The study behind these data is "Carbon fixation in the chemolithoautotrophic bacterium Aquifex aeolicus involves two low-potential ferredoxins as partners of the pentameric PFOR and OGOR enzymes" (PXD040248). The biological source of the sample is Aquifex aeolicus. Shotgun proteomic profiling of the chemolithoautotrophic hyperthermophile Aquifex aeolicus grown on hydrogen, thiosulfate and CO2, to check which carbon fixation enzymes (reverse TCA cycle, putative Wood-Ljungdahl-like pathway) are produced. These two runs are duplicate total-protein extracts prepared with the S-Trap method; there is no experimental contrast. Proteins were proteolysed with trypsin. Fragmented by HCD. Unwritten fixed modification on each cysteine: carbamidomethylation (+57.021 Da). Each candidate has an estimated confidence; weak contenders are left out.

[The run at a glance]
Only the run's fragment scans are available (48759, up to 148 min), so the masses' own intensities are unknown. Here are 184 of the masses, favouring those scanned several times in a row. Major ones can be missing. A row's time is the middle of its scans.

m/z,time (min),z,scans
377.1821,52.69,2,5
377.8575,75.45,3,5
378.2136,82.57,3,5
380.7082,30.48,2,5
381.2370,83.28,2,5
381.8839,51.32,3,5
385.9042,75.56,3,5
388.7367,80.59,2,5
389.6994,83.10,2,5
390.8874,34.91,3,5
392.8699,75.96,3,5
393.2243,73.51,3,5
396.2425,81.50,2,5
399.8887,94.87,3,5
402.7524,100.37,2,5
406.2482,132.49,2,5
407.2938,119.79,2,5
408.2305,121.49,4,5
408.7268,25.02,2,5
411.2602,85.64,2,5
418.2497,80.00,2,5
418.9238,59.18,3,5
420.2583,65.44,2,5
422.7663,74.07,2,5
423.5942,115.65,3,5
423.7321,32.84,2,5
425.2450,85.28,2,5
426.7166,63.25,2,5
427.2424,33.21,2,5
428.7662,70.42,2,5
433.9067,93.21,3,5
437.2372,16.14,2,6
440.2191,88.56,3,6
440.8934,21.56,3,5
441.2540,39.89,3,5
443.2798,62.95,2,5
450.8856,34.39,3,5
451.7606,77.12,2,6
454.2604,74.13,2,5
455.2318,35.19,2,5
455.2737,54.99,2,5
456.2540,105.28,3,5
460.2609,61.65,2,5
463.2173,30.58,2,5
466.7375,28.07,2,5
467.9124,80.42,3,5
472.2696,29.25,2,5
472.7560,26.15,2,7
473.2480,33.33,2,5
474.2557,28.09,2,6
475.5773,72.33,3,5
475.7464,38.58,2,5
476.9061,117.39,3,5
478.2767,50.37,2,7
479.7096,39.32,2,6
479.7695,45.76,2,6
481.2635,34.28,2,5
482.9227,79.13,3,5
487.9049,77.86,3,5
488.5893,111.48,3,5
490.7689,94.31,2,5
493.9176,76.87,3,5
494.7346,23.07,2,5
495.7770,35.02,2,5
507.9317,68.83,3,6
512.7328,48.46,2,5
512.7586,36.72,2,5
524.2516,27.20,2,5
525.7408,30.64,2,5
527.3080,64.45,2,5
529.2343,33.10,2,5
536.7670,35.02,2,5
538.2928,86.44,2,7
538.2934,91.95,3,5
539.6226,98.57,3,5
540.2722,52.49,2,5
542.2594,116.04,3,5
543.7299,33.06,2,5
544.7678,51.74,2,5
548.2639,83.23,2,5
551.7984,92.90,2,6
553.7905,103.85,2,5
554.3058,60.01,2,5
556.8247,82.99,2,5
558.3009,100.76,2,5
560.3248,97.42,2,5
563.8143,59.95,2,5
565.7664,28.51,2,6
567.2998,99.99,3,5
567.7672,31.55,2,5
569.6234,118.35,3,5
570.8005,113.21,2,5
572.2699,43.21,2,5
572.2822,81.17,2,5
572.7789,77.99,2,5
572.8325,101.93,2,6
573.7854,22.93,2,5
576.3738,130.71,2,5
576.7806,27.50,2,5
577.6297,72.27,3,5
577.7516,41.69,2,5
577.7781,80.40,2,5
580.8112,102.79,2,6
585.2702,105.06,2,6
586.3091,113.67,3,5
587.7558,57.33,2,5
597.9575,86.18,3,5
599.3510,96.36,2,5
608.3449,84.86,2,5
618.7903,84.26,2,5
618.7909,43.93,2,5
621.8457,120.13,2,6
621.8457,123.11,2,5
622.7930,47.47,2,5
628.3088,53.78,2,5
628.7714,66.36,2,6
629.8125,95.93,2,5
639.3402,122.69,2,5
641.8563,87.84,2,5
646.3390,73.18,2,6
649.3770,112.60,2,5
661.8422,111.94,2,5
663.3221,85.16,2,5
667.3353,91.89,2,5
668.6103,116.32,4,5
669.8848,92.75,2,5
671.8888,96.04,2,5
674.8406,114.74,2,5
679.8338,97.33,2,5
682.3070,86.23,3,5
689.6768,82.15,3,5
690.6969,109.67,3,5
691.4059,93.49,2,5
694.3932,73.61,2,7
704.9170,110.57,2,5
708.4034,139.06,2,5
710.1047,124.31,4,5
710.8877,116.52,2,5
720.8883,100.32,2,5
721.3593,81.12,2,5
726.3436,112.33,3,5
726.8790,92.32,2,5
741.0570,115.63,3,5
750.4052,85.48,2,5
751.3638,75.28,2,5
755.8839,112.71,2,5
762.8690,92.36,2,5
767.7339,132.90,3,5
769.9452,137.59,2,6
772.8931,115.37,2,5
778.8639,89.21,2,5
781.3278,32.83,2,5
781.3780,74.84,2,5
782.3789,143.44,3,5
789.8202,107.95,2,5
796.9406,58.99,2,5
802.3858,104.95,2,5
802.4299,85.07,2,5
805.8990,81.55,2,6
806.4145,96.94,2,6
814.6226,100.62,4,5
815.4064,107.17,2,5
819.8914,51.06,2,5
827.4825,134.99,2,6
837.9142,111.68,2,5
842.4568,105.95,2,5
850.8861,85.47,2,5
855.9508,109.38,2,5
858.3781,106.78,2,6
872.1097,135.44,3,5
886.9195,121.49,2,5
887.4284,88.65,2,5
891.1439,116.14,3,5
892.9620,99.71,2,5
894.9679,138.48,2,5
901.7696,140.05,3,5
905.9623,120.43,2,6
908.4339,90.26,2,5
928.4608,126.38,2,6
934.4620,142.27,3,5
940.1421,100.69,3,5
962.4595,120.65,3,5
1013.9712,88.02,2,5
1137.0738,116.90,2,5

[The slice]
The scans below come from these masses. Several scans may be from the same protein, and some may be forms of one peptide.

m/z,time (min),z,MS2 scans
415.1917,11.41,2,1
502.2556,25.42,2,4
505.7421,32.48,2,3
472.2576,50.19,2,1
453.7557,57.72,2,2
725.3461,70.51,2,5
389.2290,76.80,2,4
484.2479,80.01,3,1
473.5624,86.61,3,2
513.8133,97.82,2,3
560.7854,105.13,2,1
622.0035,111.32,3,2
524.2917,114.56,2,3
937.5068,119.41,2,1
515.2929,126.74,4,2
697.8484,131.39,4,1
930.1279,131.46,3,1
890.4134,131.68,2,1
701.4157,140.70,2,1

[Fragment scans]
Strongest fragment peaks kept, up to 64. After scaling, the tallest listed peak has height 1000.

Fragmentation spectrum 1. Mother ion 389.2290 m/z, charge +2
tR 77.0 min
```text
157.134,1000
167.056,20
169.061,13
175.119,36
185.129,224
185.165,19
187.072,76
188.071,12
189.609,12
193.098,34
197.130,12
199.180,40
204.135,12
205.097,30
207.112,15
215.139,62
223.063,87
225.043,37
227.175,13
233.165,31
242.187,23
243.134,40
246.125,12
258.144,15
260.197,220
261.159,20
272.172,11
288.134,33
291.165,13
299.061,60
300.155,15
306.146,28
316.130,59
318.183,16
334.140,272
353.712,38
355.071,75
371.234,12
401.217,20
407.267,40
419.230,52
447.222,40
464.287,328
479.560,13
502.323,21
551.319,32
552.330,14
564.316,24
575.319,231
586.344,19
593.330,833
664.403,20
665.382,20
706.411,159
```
Ranking:
1. ALEGFLK (0.99)
From: Glycine--tRNA ligase beta subunit (glyS, O67898)
Interpreted peaks:
157.134  a2+
593.330  y5+
464.287  y4+
334.140  int EGF
575.319  y5-H2O+
185.129  b2+
260.197  y2+
706.411  y6+
187.072  int EG
215.139  int LE-CO
316.130  int EGF-H2O
243.134  int LE
447.222  int LEGF
407.267  y3+
353.712  y6++
233.165  int FL-CO
205.097  int GF
242.187  y2-H2O+
261.159  int FL
318.183  int GFL
300.155  int LEG
169.061  int EG-H2O

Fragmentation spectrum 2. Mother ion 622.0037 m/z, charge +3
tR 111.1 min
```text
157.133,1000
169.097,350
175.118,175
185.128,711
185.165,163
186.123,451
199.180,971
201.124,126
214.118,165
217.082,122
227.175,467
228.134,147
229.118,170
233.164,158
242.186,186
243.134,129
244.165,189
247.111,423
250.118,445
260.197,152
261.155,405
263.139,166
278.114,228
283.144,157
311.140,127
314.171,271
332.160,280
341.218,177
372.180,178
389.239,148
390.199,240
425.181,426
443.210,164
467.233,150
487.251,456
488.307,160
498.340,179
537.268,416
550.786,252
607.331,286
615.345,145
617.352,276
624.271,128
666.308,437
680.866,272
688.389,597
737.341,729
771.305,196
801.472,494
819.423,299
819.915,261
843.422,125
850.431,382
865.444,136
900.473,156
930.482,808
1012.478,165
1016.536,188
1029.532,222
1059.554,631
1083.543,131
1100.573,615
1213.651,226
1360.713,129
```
Ranking:
1. LLNYFLGISNNKPNEK (0.99)
From: Glycine--tRNA ligase beta subunit (glyS, O67898)
Interpreted peaks:
199.180  a2+
1100.573  y10+
227.175  b2+
487.251  y4+
425.181  int NYF
819.423  y14++
607.331  y11++
680.866  y12++
550.786  y10++
390.199  y3+
1213.651  y11+
341.218  b3+
615.345  y5+
1083.543  y10-NH3+
1360.713  y12+
843.422  y7+
Apparently also in the isolation window: IKPAYYEM(+15.99)LAEFEGGK/3 at m/z 621.31, with b2+ 242.186, y3+ 261.155, y5+ 537.268, y6+ 666.308, y7+ 737.341, y8+ 850.431, b7+ 865.444, b8+ 1012.478

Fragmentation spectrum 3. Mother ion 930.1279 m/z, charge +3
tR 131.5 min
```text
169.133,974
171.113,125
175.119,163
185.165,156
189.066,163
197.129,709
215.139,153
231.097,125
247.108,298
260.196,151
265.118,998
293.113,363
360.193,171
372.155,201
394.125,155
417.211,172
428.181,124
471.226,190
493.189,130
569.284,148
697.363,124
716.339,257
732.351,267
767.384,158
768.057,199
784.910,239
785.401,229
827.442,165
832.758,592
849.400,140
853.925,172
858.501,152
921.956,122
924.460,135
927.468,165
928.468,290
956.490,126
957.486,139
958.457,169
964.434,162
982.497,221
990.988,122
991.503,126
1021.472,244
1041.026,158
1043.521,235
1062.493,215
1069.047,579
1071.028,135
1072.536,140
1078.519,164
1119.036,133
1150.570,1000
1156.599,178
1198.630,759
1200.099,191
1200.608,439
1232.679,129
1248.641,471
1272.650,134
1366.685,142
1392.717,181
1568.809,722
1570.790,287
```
Ranking:
1. EYPVYGVQFHPESVLSEHGMEILK (0.99)
From: Anthranilate synthase component II (trpG, O66825)
Interpreted peaks:
1150.570  y20++
265.118  a2+
1568.809  y14+
832.758  y22+++
1069.047  y19++
1248.641  y22++
1200.608  y21++ iso1
293.113  b2+
784.910  y14++
1043.521  y9+
982.497  y17-NH3++
372.155  b3-H2O+
1200.099  y21++
471.226  b4-H2O+
1156.599  y10+
417.211  int PVYG
360.193  int YPV
827.442  y7+
1078.519  b19++
260.196  y2+
957.486  y8+ iso1
924.460  prec-NH3+++
956.490  y8+
990.988  y17++

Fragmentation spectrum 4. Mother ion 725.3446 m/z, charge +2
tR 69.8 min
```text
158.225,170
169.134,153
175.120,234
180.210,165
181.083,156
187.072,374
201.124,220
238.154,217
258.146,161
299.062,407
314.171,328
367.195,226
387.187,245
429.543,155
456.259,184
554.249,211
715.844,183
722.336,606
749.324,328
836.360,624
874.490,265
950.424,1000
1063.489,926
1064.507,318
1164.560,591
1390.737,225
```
Ranking:
1. GEVTINNPADYEK (0.99)
From: Glycine--tRNA ligase beta subunit (glyS, O67898)
Interpreted peaks:
950.424  y8+
722.336  y6+
1164.560  y10+
187.072  b2+
387.187  b4+
201.124  int VT
554.249  y4+
258.146  a3+

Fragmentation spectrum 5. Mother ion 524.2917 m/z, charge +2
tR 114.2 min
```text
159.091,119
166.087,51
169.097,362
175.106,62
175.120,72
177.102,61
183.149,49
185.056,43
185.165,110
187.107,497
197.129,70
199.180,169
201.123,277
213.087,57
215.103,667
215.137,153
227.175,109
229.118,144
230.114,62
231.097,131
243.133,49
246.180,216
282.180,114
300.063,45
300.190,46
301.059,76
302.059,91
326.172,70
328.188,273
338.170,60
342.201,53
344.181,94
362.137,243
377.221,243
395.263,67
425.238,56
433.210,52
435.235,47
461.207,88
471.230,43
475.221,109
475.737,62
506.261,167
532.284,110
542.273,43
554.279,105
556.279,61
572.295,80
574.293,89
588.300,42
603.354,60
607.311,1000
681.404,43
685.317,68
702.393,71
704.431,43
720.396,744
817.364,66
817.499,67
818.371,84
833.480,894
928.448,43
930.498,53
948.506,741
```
Ranking:
1. VDLLTEMVK (0.99)
From: Glycine--tRNA ligase beta subunit (glyS, O67898)
Interpreted peaks:
607.311  y5+
833.480  y7+
720.396  y6+
948.506  y8+
215.103  b2+
187.107  a2+
201.123  int DL-CO
328.188  b3+
362.137  int TEM
377.221  y3+
246.180  y2+
199.180  int LL-CO
506.261  y4+
215.137  int LT
229.118  int DL
231.097  int TE
227.175  int LL
475.221  int LTEM
344.181  int LTE
461.207  int TEMV
326.172  int LTE-H2O
197.129  int LT-H2O
213.087  int TE-H2O
342.201  int DLL
930.498  y8-H2O+
300.190  a3+

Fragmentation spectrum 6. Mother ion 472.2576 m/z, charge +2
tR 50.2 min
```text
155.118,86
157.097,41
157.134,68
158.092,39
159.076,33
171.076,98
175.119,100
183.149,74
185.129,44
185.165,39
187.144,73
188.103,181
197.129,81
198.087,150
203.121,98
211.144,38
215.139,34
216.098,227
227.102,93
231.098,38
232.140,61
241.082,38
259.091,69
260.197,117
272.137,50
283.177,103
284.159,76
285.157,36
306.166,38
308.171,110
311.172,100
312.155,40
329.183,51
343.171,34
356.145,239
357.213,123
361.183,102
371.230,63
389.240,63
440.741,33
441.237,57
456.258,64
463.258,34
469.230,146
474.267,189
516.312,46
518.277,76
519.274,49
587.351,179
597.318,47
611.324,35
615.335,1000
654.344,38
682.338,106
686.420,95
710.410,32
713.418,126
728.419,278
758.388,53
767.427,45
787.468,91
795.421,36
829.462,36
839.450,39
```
Ranking:
1. NTLPEELK (0.99)
From: Anthranilate synthase component II (trpG, O66825)
Interpreted peaks:
615.335  y5+
728.419  y6+
356.145  int PEE
216.098  b2+
188.103  a2+
198.087  b2-H2O+
469.230  int LPEE
260.197  y2+
308.171  y5++
311.172  b3-H2O+
227.102  int PE
197.129  int TL-H2O
518.277  y4+
183.149  int LP-CO
187.144  int TL-CO
371.230  y3-H2O+
389.240  y3+
441.237  int TLPE
329.183  b3+
312.155  b3-NH3+
211.144  int LP
829.462  y7+
215.139  int TL
463.258  prec-H2O++
710.410  y6-H2O+
Apparently also in the isolation window: EEVLIEGR/2 at m/z 472.76, with y1+ 175.119, y2+ 232.140, b2+ 259.091, y3+ 361.183, y4+ 474.267, y5+ 587.351, y6+ 686.420

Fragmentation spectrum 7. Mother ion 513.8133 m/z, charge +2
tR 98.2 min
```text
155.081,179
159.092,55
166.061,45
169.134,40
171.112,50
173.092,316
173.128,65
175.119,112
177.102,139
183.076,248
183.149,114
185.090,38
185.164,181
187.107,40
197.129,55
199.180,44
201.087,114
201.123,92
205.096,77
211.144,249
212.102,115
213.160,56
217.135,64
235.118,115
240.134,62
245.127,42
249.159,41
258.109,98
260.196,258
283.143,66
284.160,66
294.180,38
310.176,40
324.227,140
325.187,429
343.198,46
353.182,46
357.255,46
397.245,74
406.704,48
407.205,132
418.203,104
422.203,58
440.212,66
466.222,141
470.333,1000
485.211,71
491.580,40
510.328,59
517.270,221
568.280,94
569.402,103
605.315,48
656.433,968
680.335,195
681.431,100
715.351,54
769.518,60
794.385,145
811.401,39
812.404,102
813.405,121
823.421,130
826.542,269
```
Ranking:
1. EAGISVPLIK (0.99)
From: Anthranilate synthase component II (trpG, O66825)
Interpreted peaks:
470.333  y4+
656.433  y6+
173.092  a2+
826.542  y8+
260.196  y2+
211.144  int PL
183.076  b2-H2O+
324.227  int PLI
201.087  b2+
183.149  int PL-CO
569.402  y5+
258.109  b3+
201.123  int IS
397.245  int ISVP
284.160  int SVP
440.212  b5-H2O+
173.128  int IS-CO
769.518  y7+
197.129  int VP
171.112  int GI
353.182  b4-H2O+
169.134  int VP-CO
187.107  int SV

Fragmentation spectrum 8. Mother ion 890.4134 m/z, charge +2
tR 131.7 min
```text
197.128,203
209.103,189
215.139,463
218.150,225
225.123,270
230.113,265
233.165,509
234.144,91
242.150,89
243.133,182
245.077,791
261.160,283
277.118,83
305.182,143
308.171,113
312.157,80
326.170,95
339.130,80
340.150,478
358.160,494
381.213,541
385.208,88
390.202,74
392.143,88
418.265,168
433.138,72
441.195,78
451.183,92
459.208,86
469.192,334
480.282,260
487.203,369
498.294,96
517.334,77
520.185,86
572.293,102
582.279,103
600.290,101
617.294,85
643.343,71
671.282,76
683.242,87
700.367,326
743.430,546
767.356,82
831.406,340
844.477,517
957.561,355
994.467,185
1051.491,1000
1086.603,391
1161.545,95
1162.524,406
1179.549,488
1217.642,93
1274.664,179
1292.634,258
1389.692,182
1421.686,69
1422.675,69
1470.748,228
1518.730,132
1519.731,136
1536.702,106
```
Ranking:
1. ELDELQGYMGYVYAK as its M+1 isotope (0.90)
From: Glycine--tRNA ligase beta subunit (glyS, O67898)
Interpreted peaks:
1051.491  y9+
245.077  int DE
381.213  y3+
358.160  b3+
1179.549  y10+
340.150  b3-H2O+
215.139  a2+
1162.524  y10-NH3+
487.203  b4+
831.406  y7+
469.192  b4-H2O+
700.367  y6+
225.123  b2-H2O+
480.282  y4+
1292.634  y11+
218.150  y2+
994.467  y8+
243.133  b2+
1536.702  y13+
582.279  b5-H2O+
572.293  a5+
600.290  b5+
242.150  int LQ
459.208  a4+
767.356  b7-H2O+
643.343  y5+
1421.686  y12+

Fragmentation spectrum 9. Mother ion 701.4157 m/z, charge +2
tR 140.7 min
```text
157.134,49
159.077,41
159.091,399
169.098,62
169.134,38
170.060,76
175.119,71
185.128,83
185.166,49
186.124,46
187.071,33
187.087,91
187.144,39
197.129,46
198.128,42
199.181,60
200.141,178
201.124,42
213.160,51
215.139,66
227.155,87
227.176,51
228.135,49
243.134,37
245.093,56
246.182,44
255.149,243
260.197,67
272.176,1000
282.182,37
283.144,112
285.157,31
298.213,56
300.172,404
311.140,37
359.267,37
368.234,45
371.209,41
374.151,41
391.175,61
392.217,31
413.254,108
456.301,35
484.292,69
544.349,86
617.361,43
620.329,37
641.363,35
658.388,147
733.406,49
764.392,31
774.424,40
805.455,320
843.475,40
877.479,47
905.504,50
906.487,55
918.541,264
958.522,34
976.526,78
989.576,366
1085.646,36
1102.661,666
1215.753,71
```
Ranking:
1. WILALFNGQVLK (0.99)
From: Glycine--tRNA ligase beta subunit (glyS, O67898)
Interpreted peaks:
272.176  a2+
1102.661  y10+
300.172  b2+
159.091  imm W
989.576  y9+
805.455  y7+
918.541  y8+
200.141  int QV-CO
658.388  y6+
413.254  b3+
544.349  y5+
185.128  int LA
1215.753  y11+
484.292  b4+
260.197  y2+
199.181  int IL-CO
298.213  int ILA
227.176  int IL
213.160  int VL
157.134  int LA-CO
228.135  int QV
185.166  int VL-CO
359.267  y3+
1085.646  y10-NH3+
641.363  y6-NH3+
285.157  int GQV

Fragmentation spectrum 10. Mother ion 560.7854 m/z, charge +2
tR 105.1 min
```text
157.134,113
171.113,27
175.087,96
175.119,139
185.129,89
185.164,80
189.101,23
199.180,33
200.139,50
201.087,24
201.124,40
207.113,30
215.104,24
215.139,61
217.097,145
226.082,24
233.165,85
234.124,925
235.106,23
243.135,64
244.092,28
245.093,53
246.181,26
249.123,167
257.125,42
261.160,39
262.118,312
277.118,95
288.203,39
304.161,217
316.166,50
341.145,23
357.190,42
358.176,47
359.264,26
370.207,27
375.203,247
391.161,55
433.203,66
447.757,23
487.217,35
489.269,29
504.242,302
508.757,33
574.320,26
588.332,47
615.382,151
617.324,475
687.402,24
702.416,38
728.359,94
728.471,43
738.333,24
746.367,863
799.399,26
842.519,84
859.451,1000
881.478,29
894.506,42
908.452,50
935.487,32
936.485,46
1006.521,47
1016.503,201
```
Ranking:
1. NFLELAEER (0.99)
From: Anthranilate synthase component II (trpG, O66825)
Interpreted peaks:
859.451  y7+
234.124  a2+
746.367  y6+
617.324  b5+
262.118  b2+
504.242  b4+
375.203  b3+
304.161  y2+
175.119  y1+
157.134  int LA-CO
728.359  y6-H2O+
185.129  int LA
233.165  int FL-CO
433.203  y3+
243.135  int LE
215.139  int LE-CO
245.093  b2-NH3+
358.176  b3-NH3+
1006.521  y8+
357.190  b3-H2O+
261.160  int FL
487.217  b4-NH3+
799.399  b7-H2O+
201.087  int AE
Apparently also in the isolation window: FENIGAQLVK/2 at m/z 559.81, with y2+ 246.181, b2+ 277.118, y3+ 359.264, b3+ 391.161, y6+ 615.382, y7+ 728.471

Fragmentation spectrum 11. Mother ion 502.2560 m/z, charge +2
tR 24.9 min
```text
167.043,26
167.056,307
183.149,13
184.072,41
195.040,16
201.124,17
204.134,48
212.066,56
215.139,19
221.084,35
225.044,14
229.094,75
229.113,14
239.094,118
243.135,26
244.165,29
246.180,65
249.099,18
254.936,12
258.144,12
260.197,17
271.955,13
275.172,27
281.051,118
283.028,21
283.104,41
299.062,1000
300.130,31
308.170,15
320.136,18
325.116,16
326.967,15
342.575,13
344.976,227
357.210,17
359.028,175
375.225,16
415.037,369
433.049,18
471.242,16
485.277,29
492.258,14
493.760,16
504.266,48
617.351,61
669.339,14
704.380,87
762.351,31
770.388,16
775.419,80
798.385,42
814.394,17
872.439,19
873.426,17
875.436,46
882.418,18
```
Ranking:
1. NNASLEEVK (0.99)
From: Glycine--tRNA ligase beta subunit (glyS, O67898)
Interpreted peaks:
704.380  y6+
775.419  y7+
229.094  b2+
246.180  y2+
617.351  y5+
212.066  b2-NH3+
504.266  y4+
283.104  b3-NH3+
300.130  b3+
872.439  y8-NH3+
357.210  y3-H2O+
375.225  y3+

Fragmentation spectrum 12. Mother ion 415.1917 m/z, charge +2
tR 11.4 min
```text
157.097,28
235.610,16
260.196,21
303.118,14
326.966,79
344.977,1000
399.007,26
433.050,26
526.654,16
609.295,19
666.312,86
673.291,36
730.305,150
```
Ranking:
1. VGSM(+15.99)YEK (0.90)
From: Glycine--tRNA ligase beta subunit (glyS, O67898)
Interpreted peaks:
730.305  y6+
666.312  y6-CH4SO+
673.291  y5+
157.097  b2+

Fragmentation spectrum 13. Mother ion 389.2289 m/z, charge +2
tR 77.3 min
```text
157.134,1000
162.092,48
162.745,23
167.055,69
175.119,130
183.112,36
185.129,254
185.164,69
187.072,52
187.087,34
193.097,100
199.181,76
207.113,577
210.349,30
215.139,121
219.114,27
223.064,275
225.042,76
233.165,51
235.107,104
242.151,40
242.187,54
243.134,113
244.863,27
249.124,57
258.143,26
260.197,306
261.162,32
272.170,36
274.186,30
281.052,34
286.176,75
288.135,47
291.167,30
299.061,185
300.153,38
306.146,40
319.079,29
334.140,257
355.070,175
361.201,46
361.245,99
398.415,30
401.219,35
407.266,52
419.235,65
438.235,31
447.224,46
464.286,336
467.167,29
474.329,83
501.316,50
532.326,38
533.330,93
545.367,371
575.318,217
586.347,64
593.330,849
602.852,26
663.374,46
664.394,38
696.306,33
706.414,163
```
The same precursor as scan 1 and at about the same time. Recurring here: scan 1's b2+, y2+, y3+, y4+, y5+ and y6+.
Ranking:
1. ALEGFLK (0.99)
From: Glycine--tRNA ligase beta subunit (glyS, O67898)
Interpreted peaks:
157.134  a2+
593.330  y5+
464.286  y4+
260.197  y2+
334.140  int EGF
185.129  b2+
575.318  y5-H2O+
706.414  y6+
215.139  int LE-CO
243.134  int LE
286.176  a3+
242.187  y2-H2O+
187.072  int EG
407.266  y3+
233.165  int FL-CO
447.224  int LEGF
300.153  int LEG
261.162  int FL

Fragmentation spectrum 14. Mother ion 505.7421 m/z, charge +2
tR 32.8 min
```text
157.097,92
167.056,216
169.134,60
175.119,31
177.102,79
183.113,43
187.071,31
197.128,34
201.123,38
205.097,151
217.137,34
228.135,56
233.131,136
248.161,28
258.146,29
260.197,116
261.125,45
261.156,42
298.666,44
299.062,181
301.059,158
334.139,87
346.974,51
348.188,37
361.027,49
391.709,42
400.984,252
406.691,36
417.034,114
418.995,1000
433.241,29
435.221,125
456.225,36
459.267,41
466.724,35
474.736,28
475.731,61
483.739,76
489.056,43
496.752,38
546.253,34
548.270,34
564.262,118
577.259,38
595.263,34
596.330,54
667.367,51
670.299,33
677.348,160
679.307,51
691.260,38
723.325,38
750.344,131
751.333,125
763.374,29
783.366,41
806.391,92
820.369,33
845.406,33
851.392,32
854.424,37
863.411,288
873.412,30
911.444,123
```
Ranking:
1. FGELESSNK (0.99)
From: Glycine--tRNA ligase beta subunit (glyS, O67898)
Interpreted peaks:
863.411  y8+
677.348  y6+
205.097  b2+
435.221  y4+
564.262  y5+
806.391  y7+
334.139  b3+
177.102  a2+
261.156  y2+
348.188  y3+
546.253  y5-H2O+
845.406  y8-H2O+

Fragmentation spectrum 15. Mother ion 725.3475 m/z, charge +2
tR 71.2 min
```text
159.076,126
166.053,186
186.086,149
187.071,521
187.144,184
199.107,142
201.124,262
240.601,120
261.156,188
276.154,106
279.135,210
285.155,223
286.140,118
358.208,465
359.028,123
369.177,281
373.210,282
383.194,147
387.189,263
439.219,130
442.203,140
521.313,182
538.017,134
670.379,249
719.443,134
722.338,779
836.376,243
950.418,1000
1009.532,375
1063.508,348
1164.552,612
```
Same precursor as scan 4. Shared peaks include scan 4's b2+, b4+, y6+, y8+ and y10+.
Ranking:
1. GEVTINNPADYEK (0.99)
From: Glycine--tRNA ligase beta subunit (glyS, O67898)
Interpreted peaks:
950.418  y8+
722.338  y6+
1164.552  y10+
187.071  b2+
1063.508  y9+
369.177  b4-H2O+
387.189  b4+
201.124  int VT
836.376  y7+
439.219  y3+
159.076  a2+
286.140  b3+
276.154  y2+

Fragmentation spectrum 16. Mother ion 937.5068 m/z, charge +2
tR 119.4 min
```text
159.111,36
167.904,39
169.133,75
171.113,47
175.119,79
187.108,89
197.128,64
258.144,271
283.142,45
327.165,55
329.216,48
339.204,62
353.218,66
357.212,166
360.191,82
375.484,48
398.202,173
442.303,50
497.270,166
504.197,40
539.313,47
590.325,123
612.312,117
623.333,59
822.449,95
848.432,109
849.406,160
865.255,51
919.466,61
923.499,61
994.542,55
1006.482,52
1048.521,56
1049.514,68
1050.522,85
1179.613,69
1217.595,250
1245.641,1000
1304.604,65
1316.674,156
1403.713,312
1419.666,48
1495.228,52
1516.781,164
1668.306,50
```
Ranking:
1. KEVIWGPPKNVAYDEK as its M+1 isotope (0.40)
From: Glycine--tRNA ligase beta subunit (glyS, O67898), if the peptide is right
Interpreted peaks:
1403.713  y12+
258.144  b2+
1217.595  y11+
357.212  b3+
1516.781  y13+
339.204  b3-H2O+
329.216  a3+

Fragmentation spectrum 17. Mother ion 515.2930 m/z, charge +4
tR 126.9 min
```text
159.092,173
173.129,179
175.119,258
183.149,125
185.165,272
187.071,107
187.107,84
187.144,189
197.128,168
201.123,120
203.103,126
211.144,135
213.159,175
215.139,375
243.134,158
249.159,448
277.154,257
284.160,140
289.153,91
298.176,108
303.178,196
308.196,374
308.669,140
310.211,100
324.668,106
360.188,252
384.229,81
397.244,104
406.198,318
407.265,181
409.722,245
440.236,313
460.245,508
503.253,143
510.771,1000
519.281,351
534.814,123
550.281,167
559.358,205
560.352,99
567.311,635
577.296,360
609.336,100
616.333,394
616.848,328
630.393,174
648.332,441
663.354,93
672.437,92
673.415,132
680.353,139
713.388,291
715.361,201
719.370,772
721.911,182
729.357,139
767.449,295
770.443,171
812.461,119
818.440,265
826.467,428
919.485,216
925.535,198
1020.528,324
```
Ranking:
1. YLELPPLVITTVAAHHQR (0.99)
From: Glycine--tRNA ligase beta subunit (glyS, O67898)
Interpreted peaks:
510.771  y9++
719.370  y6+
567.311  y10++
460.245  y8++
249.159  a2+
648.332  y5+
826.467  b7+
616.333  b5+
215.139  int IT
308.196  int LPP
577.296  y4+
519.281  b4+
616.848  y11++
1020.528  y9+
406.198  b3+
440.236  y3+
713.388  b6+
185.165  int LV-CO
818.440  y7+
175.119  y1+
277.154  b2+
360.188  y6++
409.722  y7++
919.485  y8+
925.535  b8+
303.178  y2+
187.144  int IT-CO
721.911  y13++
407.265  int PPLV
173.129  int TV-CO
213.159  int LV
770.443  y14++
197.128  int IT-H2O
243.134  int LE
211.144  int LP
203.103  int TT
183.149  int LP-CO
201.123  int TV
324.668  y5++
310.211  int PLV
289.153  y4++

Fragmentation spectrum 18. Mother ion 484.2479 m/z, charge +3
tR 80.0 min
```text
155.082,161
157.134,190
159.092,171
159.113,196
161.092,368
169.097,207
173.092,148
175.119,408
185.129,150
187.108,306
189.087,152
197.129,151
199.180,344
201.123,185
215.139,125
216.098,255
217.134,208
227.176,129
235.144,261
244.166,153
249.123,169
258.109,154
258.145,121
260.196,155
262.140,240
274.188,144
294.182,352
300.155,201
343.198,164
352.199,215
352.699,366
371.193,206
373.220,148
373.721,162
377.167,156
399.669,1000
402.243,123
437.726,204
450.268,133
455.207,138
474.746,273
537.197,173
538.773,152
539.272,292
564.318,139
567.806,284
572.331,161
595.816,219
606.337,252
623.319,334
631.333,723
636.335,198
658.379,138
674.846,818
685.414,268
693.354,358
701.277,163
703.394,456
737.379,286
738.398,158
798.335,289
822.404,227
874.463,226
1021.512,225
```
Ranking:
1. TSQIFHTGEGVFK (0.99)
From: Anthranilate synthase component II (trpG, O66825)
Interpreted peaks:
161.092  a2+
294.182  y2+
623.319  y11-NH3++
737.379  y7+
567.806  y10++
1021.512  y9+
437.726  y8++
636.335  y6+
189.087  b2+
197.129  y3++
450.268  y4+

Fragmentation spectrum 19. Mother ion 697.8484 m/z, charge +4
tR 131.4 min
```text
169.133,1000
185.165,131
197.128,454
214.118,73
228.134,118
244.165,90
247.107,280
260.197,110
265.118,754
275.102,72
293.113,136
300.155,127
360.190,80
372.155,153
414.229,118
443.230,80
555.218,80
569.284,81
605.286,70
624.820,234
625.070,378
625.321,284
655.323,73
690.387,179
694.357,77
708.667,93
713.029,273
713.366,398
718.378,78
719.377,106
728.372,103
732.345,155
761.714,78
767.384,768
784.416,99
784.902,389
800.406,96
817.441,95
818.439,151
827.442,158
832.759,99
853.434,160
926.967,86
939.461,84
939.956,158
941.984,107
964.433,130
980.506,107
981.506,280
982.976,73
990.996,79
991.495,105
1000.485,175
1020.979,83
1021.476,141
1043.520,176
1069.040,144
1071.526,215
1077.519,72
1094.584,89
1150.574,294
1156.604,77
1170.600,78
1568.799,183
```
Same neutral mass as scan 3, in a different charge state and at about the same time. Shared peaks include scan 3's y9+, y10+, y14+, y14++, y17++, y19++, y20++ and y22+++.
Ranking:
1. EYPVYGVQFHPESVLSEHGMEILK (0.99)
From: Anthranilate synthase component II (trpG, O66825)
Interpreted peaks:
169.133  int PV-CO
767.384  y20+++
265.118  a2+
197.128  int PV
713.366  y19+++ iso1
784.902  y14++
625.070  y22++++ iso1
1150.574  y20++
625.321  y22++++ iso2
713.029  y19+++
624.820  y22++++
1568.799  y14+
690.387  y6+
1043.520  y9+
853.434  y15++
827.442  y7+
372.155  b3-H2O+
1069.040  y19++
293.113  b2+
414.229  y7++
228.134  int VQ
260.197  y2+
991.495  y17++ iso1
832.759  y22+++
800.406  y21+++
926.967  y16++
939.461  y8-NH3+
360.190  int YPV
990.996  y17++
1156.604  y10+
275.102  b2-H2O+

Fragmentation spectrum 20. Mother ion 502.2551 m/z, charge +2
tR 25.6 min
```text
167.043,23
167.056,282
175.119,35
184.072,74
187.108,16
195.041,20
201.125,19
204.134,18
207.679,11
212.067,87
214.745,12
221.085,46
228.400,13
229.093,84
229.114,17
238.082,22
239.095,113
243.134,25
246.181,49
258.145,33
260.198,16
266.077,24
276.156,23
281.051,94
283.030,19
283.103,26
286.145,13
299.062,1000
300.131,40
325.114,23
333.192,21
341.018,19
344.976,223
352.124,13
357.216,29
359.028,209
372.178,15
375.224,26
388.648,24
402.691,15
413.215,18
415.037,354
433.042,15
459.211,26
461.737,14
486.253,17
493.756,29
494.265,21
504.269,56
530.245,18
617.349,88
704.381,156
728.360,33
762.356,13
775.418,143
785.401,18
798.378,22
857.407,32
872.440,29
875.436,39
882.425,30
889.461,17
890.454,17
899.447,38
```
The same precursor as scan 11. The peaks in common include that scan's b2+, b3+, y2+, y3+, y4+, y5+, y6+ and y7+.
Ranking:
1. NNASLEEVK (0.99)
From: Glycine--tRNA ligase beta subunit (glyS, O67898)
Interpreted peaks:
704.381  y6+
775.418  y7+
617.349  y5+
212.067  b2-NH3+
229.093  b2+
504.269  y4+
246.181  y2+
300.131  b3+
857.407  b8+
872.440  y8-NH3+
357.216  y3-H2O+
283.103  b3-NH3+
375.224  y3+
459.211  int SLEE
889.461  y8+
486.253  y4-H2O+
372.178  int LEE

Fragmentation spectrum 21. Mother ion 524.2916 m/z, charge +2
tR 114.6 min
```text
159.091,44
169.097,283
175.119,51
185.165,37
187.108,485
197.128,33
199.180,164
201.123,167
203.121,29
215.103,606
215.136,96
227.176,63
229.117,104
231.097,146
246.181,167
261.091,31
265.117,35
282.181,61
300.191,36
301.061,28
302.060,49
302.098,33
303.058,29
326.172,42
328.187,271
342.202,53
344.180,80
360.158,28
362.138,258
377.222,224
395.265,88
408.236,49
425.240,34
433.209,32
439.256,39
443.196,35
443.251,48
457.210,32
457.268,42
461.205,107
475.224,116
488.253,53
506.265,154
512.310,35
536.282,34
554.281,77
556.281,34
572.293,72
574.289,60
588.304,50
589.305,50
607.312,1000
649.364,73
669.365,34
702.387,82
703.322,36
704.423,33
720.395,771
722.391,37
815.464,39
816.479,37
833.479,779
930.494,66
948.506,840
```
Same precursor as scan 5 and at about the same time. Recurring here: that scan's b3+, y2+, y3+, y4+, y5+, y6+, y7+ and y8+.
Ranking:
1. VDLLTEMVK (0.99)
From: Glycine--tRNA ligase beta subunit (glyS, O67898)
Interpreted peaks:
607.312  y5+
948.506  y8+
833.479  y7+
720.395  y6+
215.103  b2+
187.108  a2+
328.187  b3+
362.138  int TEM
377.222  y3+
246.181  y2+
201.123  int DL-CO
199.180  int LL-CO
506.265  y4+
231.097  int TE
475.224  int LTEM
461.205  int TEMV
229.117  int DL
702.387  y6-H2O+
344.180  int LTE
930.494  y8-H2O+
227.176  int LL
342.202  int DLL
488.253  y4-H2O+
589.305  y5-H2O+
408.236  y7-H2O++
443.251  int DLLT
326.172  int LTE-H2O
457.268  int LLTE
815.464  y7-H2O+
300.191  a3+
261.091  int EM
360.158  int EMV

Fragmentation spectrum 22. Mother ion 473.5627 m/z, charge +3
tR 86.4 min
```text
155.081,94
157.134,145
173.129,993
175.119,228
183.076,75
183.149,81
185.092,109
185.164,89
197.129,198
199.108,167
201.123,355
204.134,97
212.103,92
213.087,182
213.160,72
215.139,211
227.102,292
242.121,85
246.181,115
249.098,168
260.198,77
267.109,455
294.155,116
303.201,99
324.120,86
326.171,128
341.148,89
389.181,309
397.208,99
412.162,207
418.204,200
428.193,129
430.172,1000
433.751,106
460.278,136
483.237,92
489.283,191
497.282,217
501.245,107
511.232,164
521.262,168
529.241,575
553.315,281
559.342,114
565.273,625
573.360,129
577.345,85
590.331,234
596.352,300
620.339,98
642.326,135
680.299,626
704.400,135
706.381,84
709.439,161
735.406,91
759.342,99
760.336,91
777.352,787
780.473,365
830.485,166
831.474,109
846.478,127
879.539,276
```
Ranking:
1. EHYVIPDFNER (0.99)
From: Glycine--tRNA ligase beta subunit (glyS, O67898)
Interpreted peaks:
430.172  b3+
777.352  y6+
680.299  y5+
565.273  y4+
529.241  b4+
267.109  b2+
389.181  y6++
175.119  y1+
412.162  b3-H2O+
418.204  y3+
213.087  int PD
249.098  b2-H2O+
511.232  b4-H2O+
642.326  b5+
326.171  int IPD
185.092  int PD-CO
501.245  b8++
759.342  y6-H2O+
185.164  int VI-CO
213.160  int VI

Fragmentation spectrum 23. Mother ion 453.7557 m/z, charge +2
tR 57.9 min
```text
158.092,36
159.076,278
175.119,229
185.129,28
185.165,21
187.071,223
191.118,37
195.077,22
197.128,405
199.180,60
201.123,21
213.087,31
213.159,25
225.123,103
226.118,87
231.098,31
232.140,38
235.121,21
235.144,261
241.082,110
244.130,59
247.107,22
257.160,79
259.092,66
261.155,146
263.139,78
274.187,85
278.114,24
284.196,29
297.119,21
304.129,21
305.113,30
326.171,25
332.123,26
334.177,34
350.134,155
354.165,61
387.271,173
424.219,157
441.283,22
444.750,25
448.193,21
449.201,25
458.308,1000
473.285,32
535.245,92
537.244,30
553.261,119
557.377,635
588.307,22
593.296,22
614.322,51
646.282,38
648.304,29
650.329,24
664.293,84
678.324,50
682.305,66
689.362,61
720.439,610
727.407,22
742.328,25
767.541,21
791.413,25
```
Ranking:
1. GEYVAIVR (0.99)
From: Glycine--tRNA ligase beta subunit (glyS, O67898)
Interpreted peaks:
458.308  y4+
557.377  y5+
720.439  y6+
159.076  a2+
235.144  int YV-CO
175.119  y1+
187.071  b2+
387.271  y3+
350.134  b3+
274.187  y2+
257.160  y2-NH3+
263.139  int YV
158.092  y1-NH3+
334.177  int YVA
284.196  int VAI
185.129  int AI
332.123  b3-H2O+
213.159  int IV
444.750  prec-H2O++
449.201  b4+
441.283  y4-NH3+
185.165  int IV-CO

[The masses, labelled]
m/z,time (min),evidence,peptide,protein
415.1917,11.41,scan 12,VGSM(+15.99)YEK,glyS
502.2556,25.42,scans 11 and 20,NNASLEEVK,glyS
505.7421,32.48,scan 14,FGELESSNK,glyS
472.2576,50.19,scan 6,NTLPEELK,trpG
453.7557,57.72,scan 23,GEYVAIVR,glyS
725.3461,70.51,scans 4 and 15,GEVTINNPADYEK,glyS
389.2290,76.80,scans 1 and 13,ALEGFLK,glyS
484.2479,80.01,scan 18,TSQIFHTGEGVFK,trpG
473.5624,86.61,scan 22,EHYVIPDFNER,glyS
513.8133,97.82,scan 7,EAGISVPLIK,trpG
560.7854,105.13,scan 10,NFLELAEER,trpG
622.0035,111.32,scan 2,LLNYFLGISNNKPNEK,glyS
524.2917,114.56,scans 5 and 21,VDLLTEMVK,glyS
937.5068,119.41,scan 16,KEVIWGPPKNVAYDEK as its M+1 isotope (only a guess),"glyS, if the peptide is right"
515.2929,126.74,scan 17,YLELPPLVITTVAAHHQR,glyS
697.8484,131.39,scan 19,EYPVYGVQFHPESVLSEHGMEILK,trpG
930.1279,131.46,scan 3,EYPVYGVQFHPESVLSEHGMEILK,trpG
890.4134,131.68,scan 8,ELDELQGYMGYVYAK as its M+1 isotope,glyS
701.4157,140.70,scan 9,WILALFNGQVLK,glyS

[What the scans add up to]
- Scans 1, 2, 4, 5, 8, 9, 11, 12, 13, 14, 15, 17, 20, 21, 22 and 23: 12 peptides of Glycine--tRNA ligase beta subunit (glyS, O67898). These scans cover residues 84-90, 92-100, 107-114, 158-169, 172-180, 190-202, 206-216, 263-280, 290-305, 349-355 and 386-409 of its 664 residues. Scan 16 may belong here too.
- Scans 3, 6, 7, 10, 18 and 19: 5 peptides of Anthranilate synthase component II (trpG, O66825). These scans cover residues 59-68, 105-117, 136-143 and 160-192 of its 197 residues.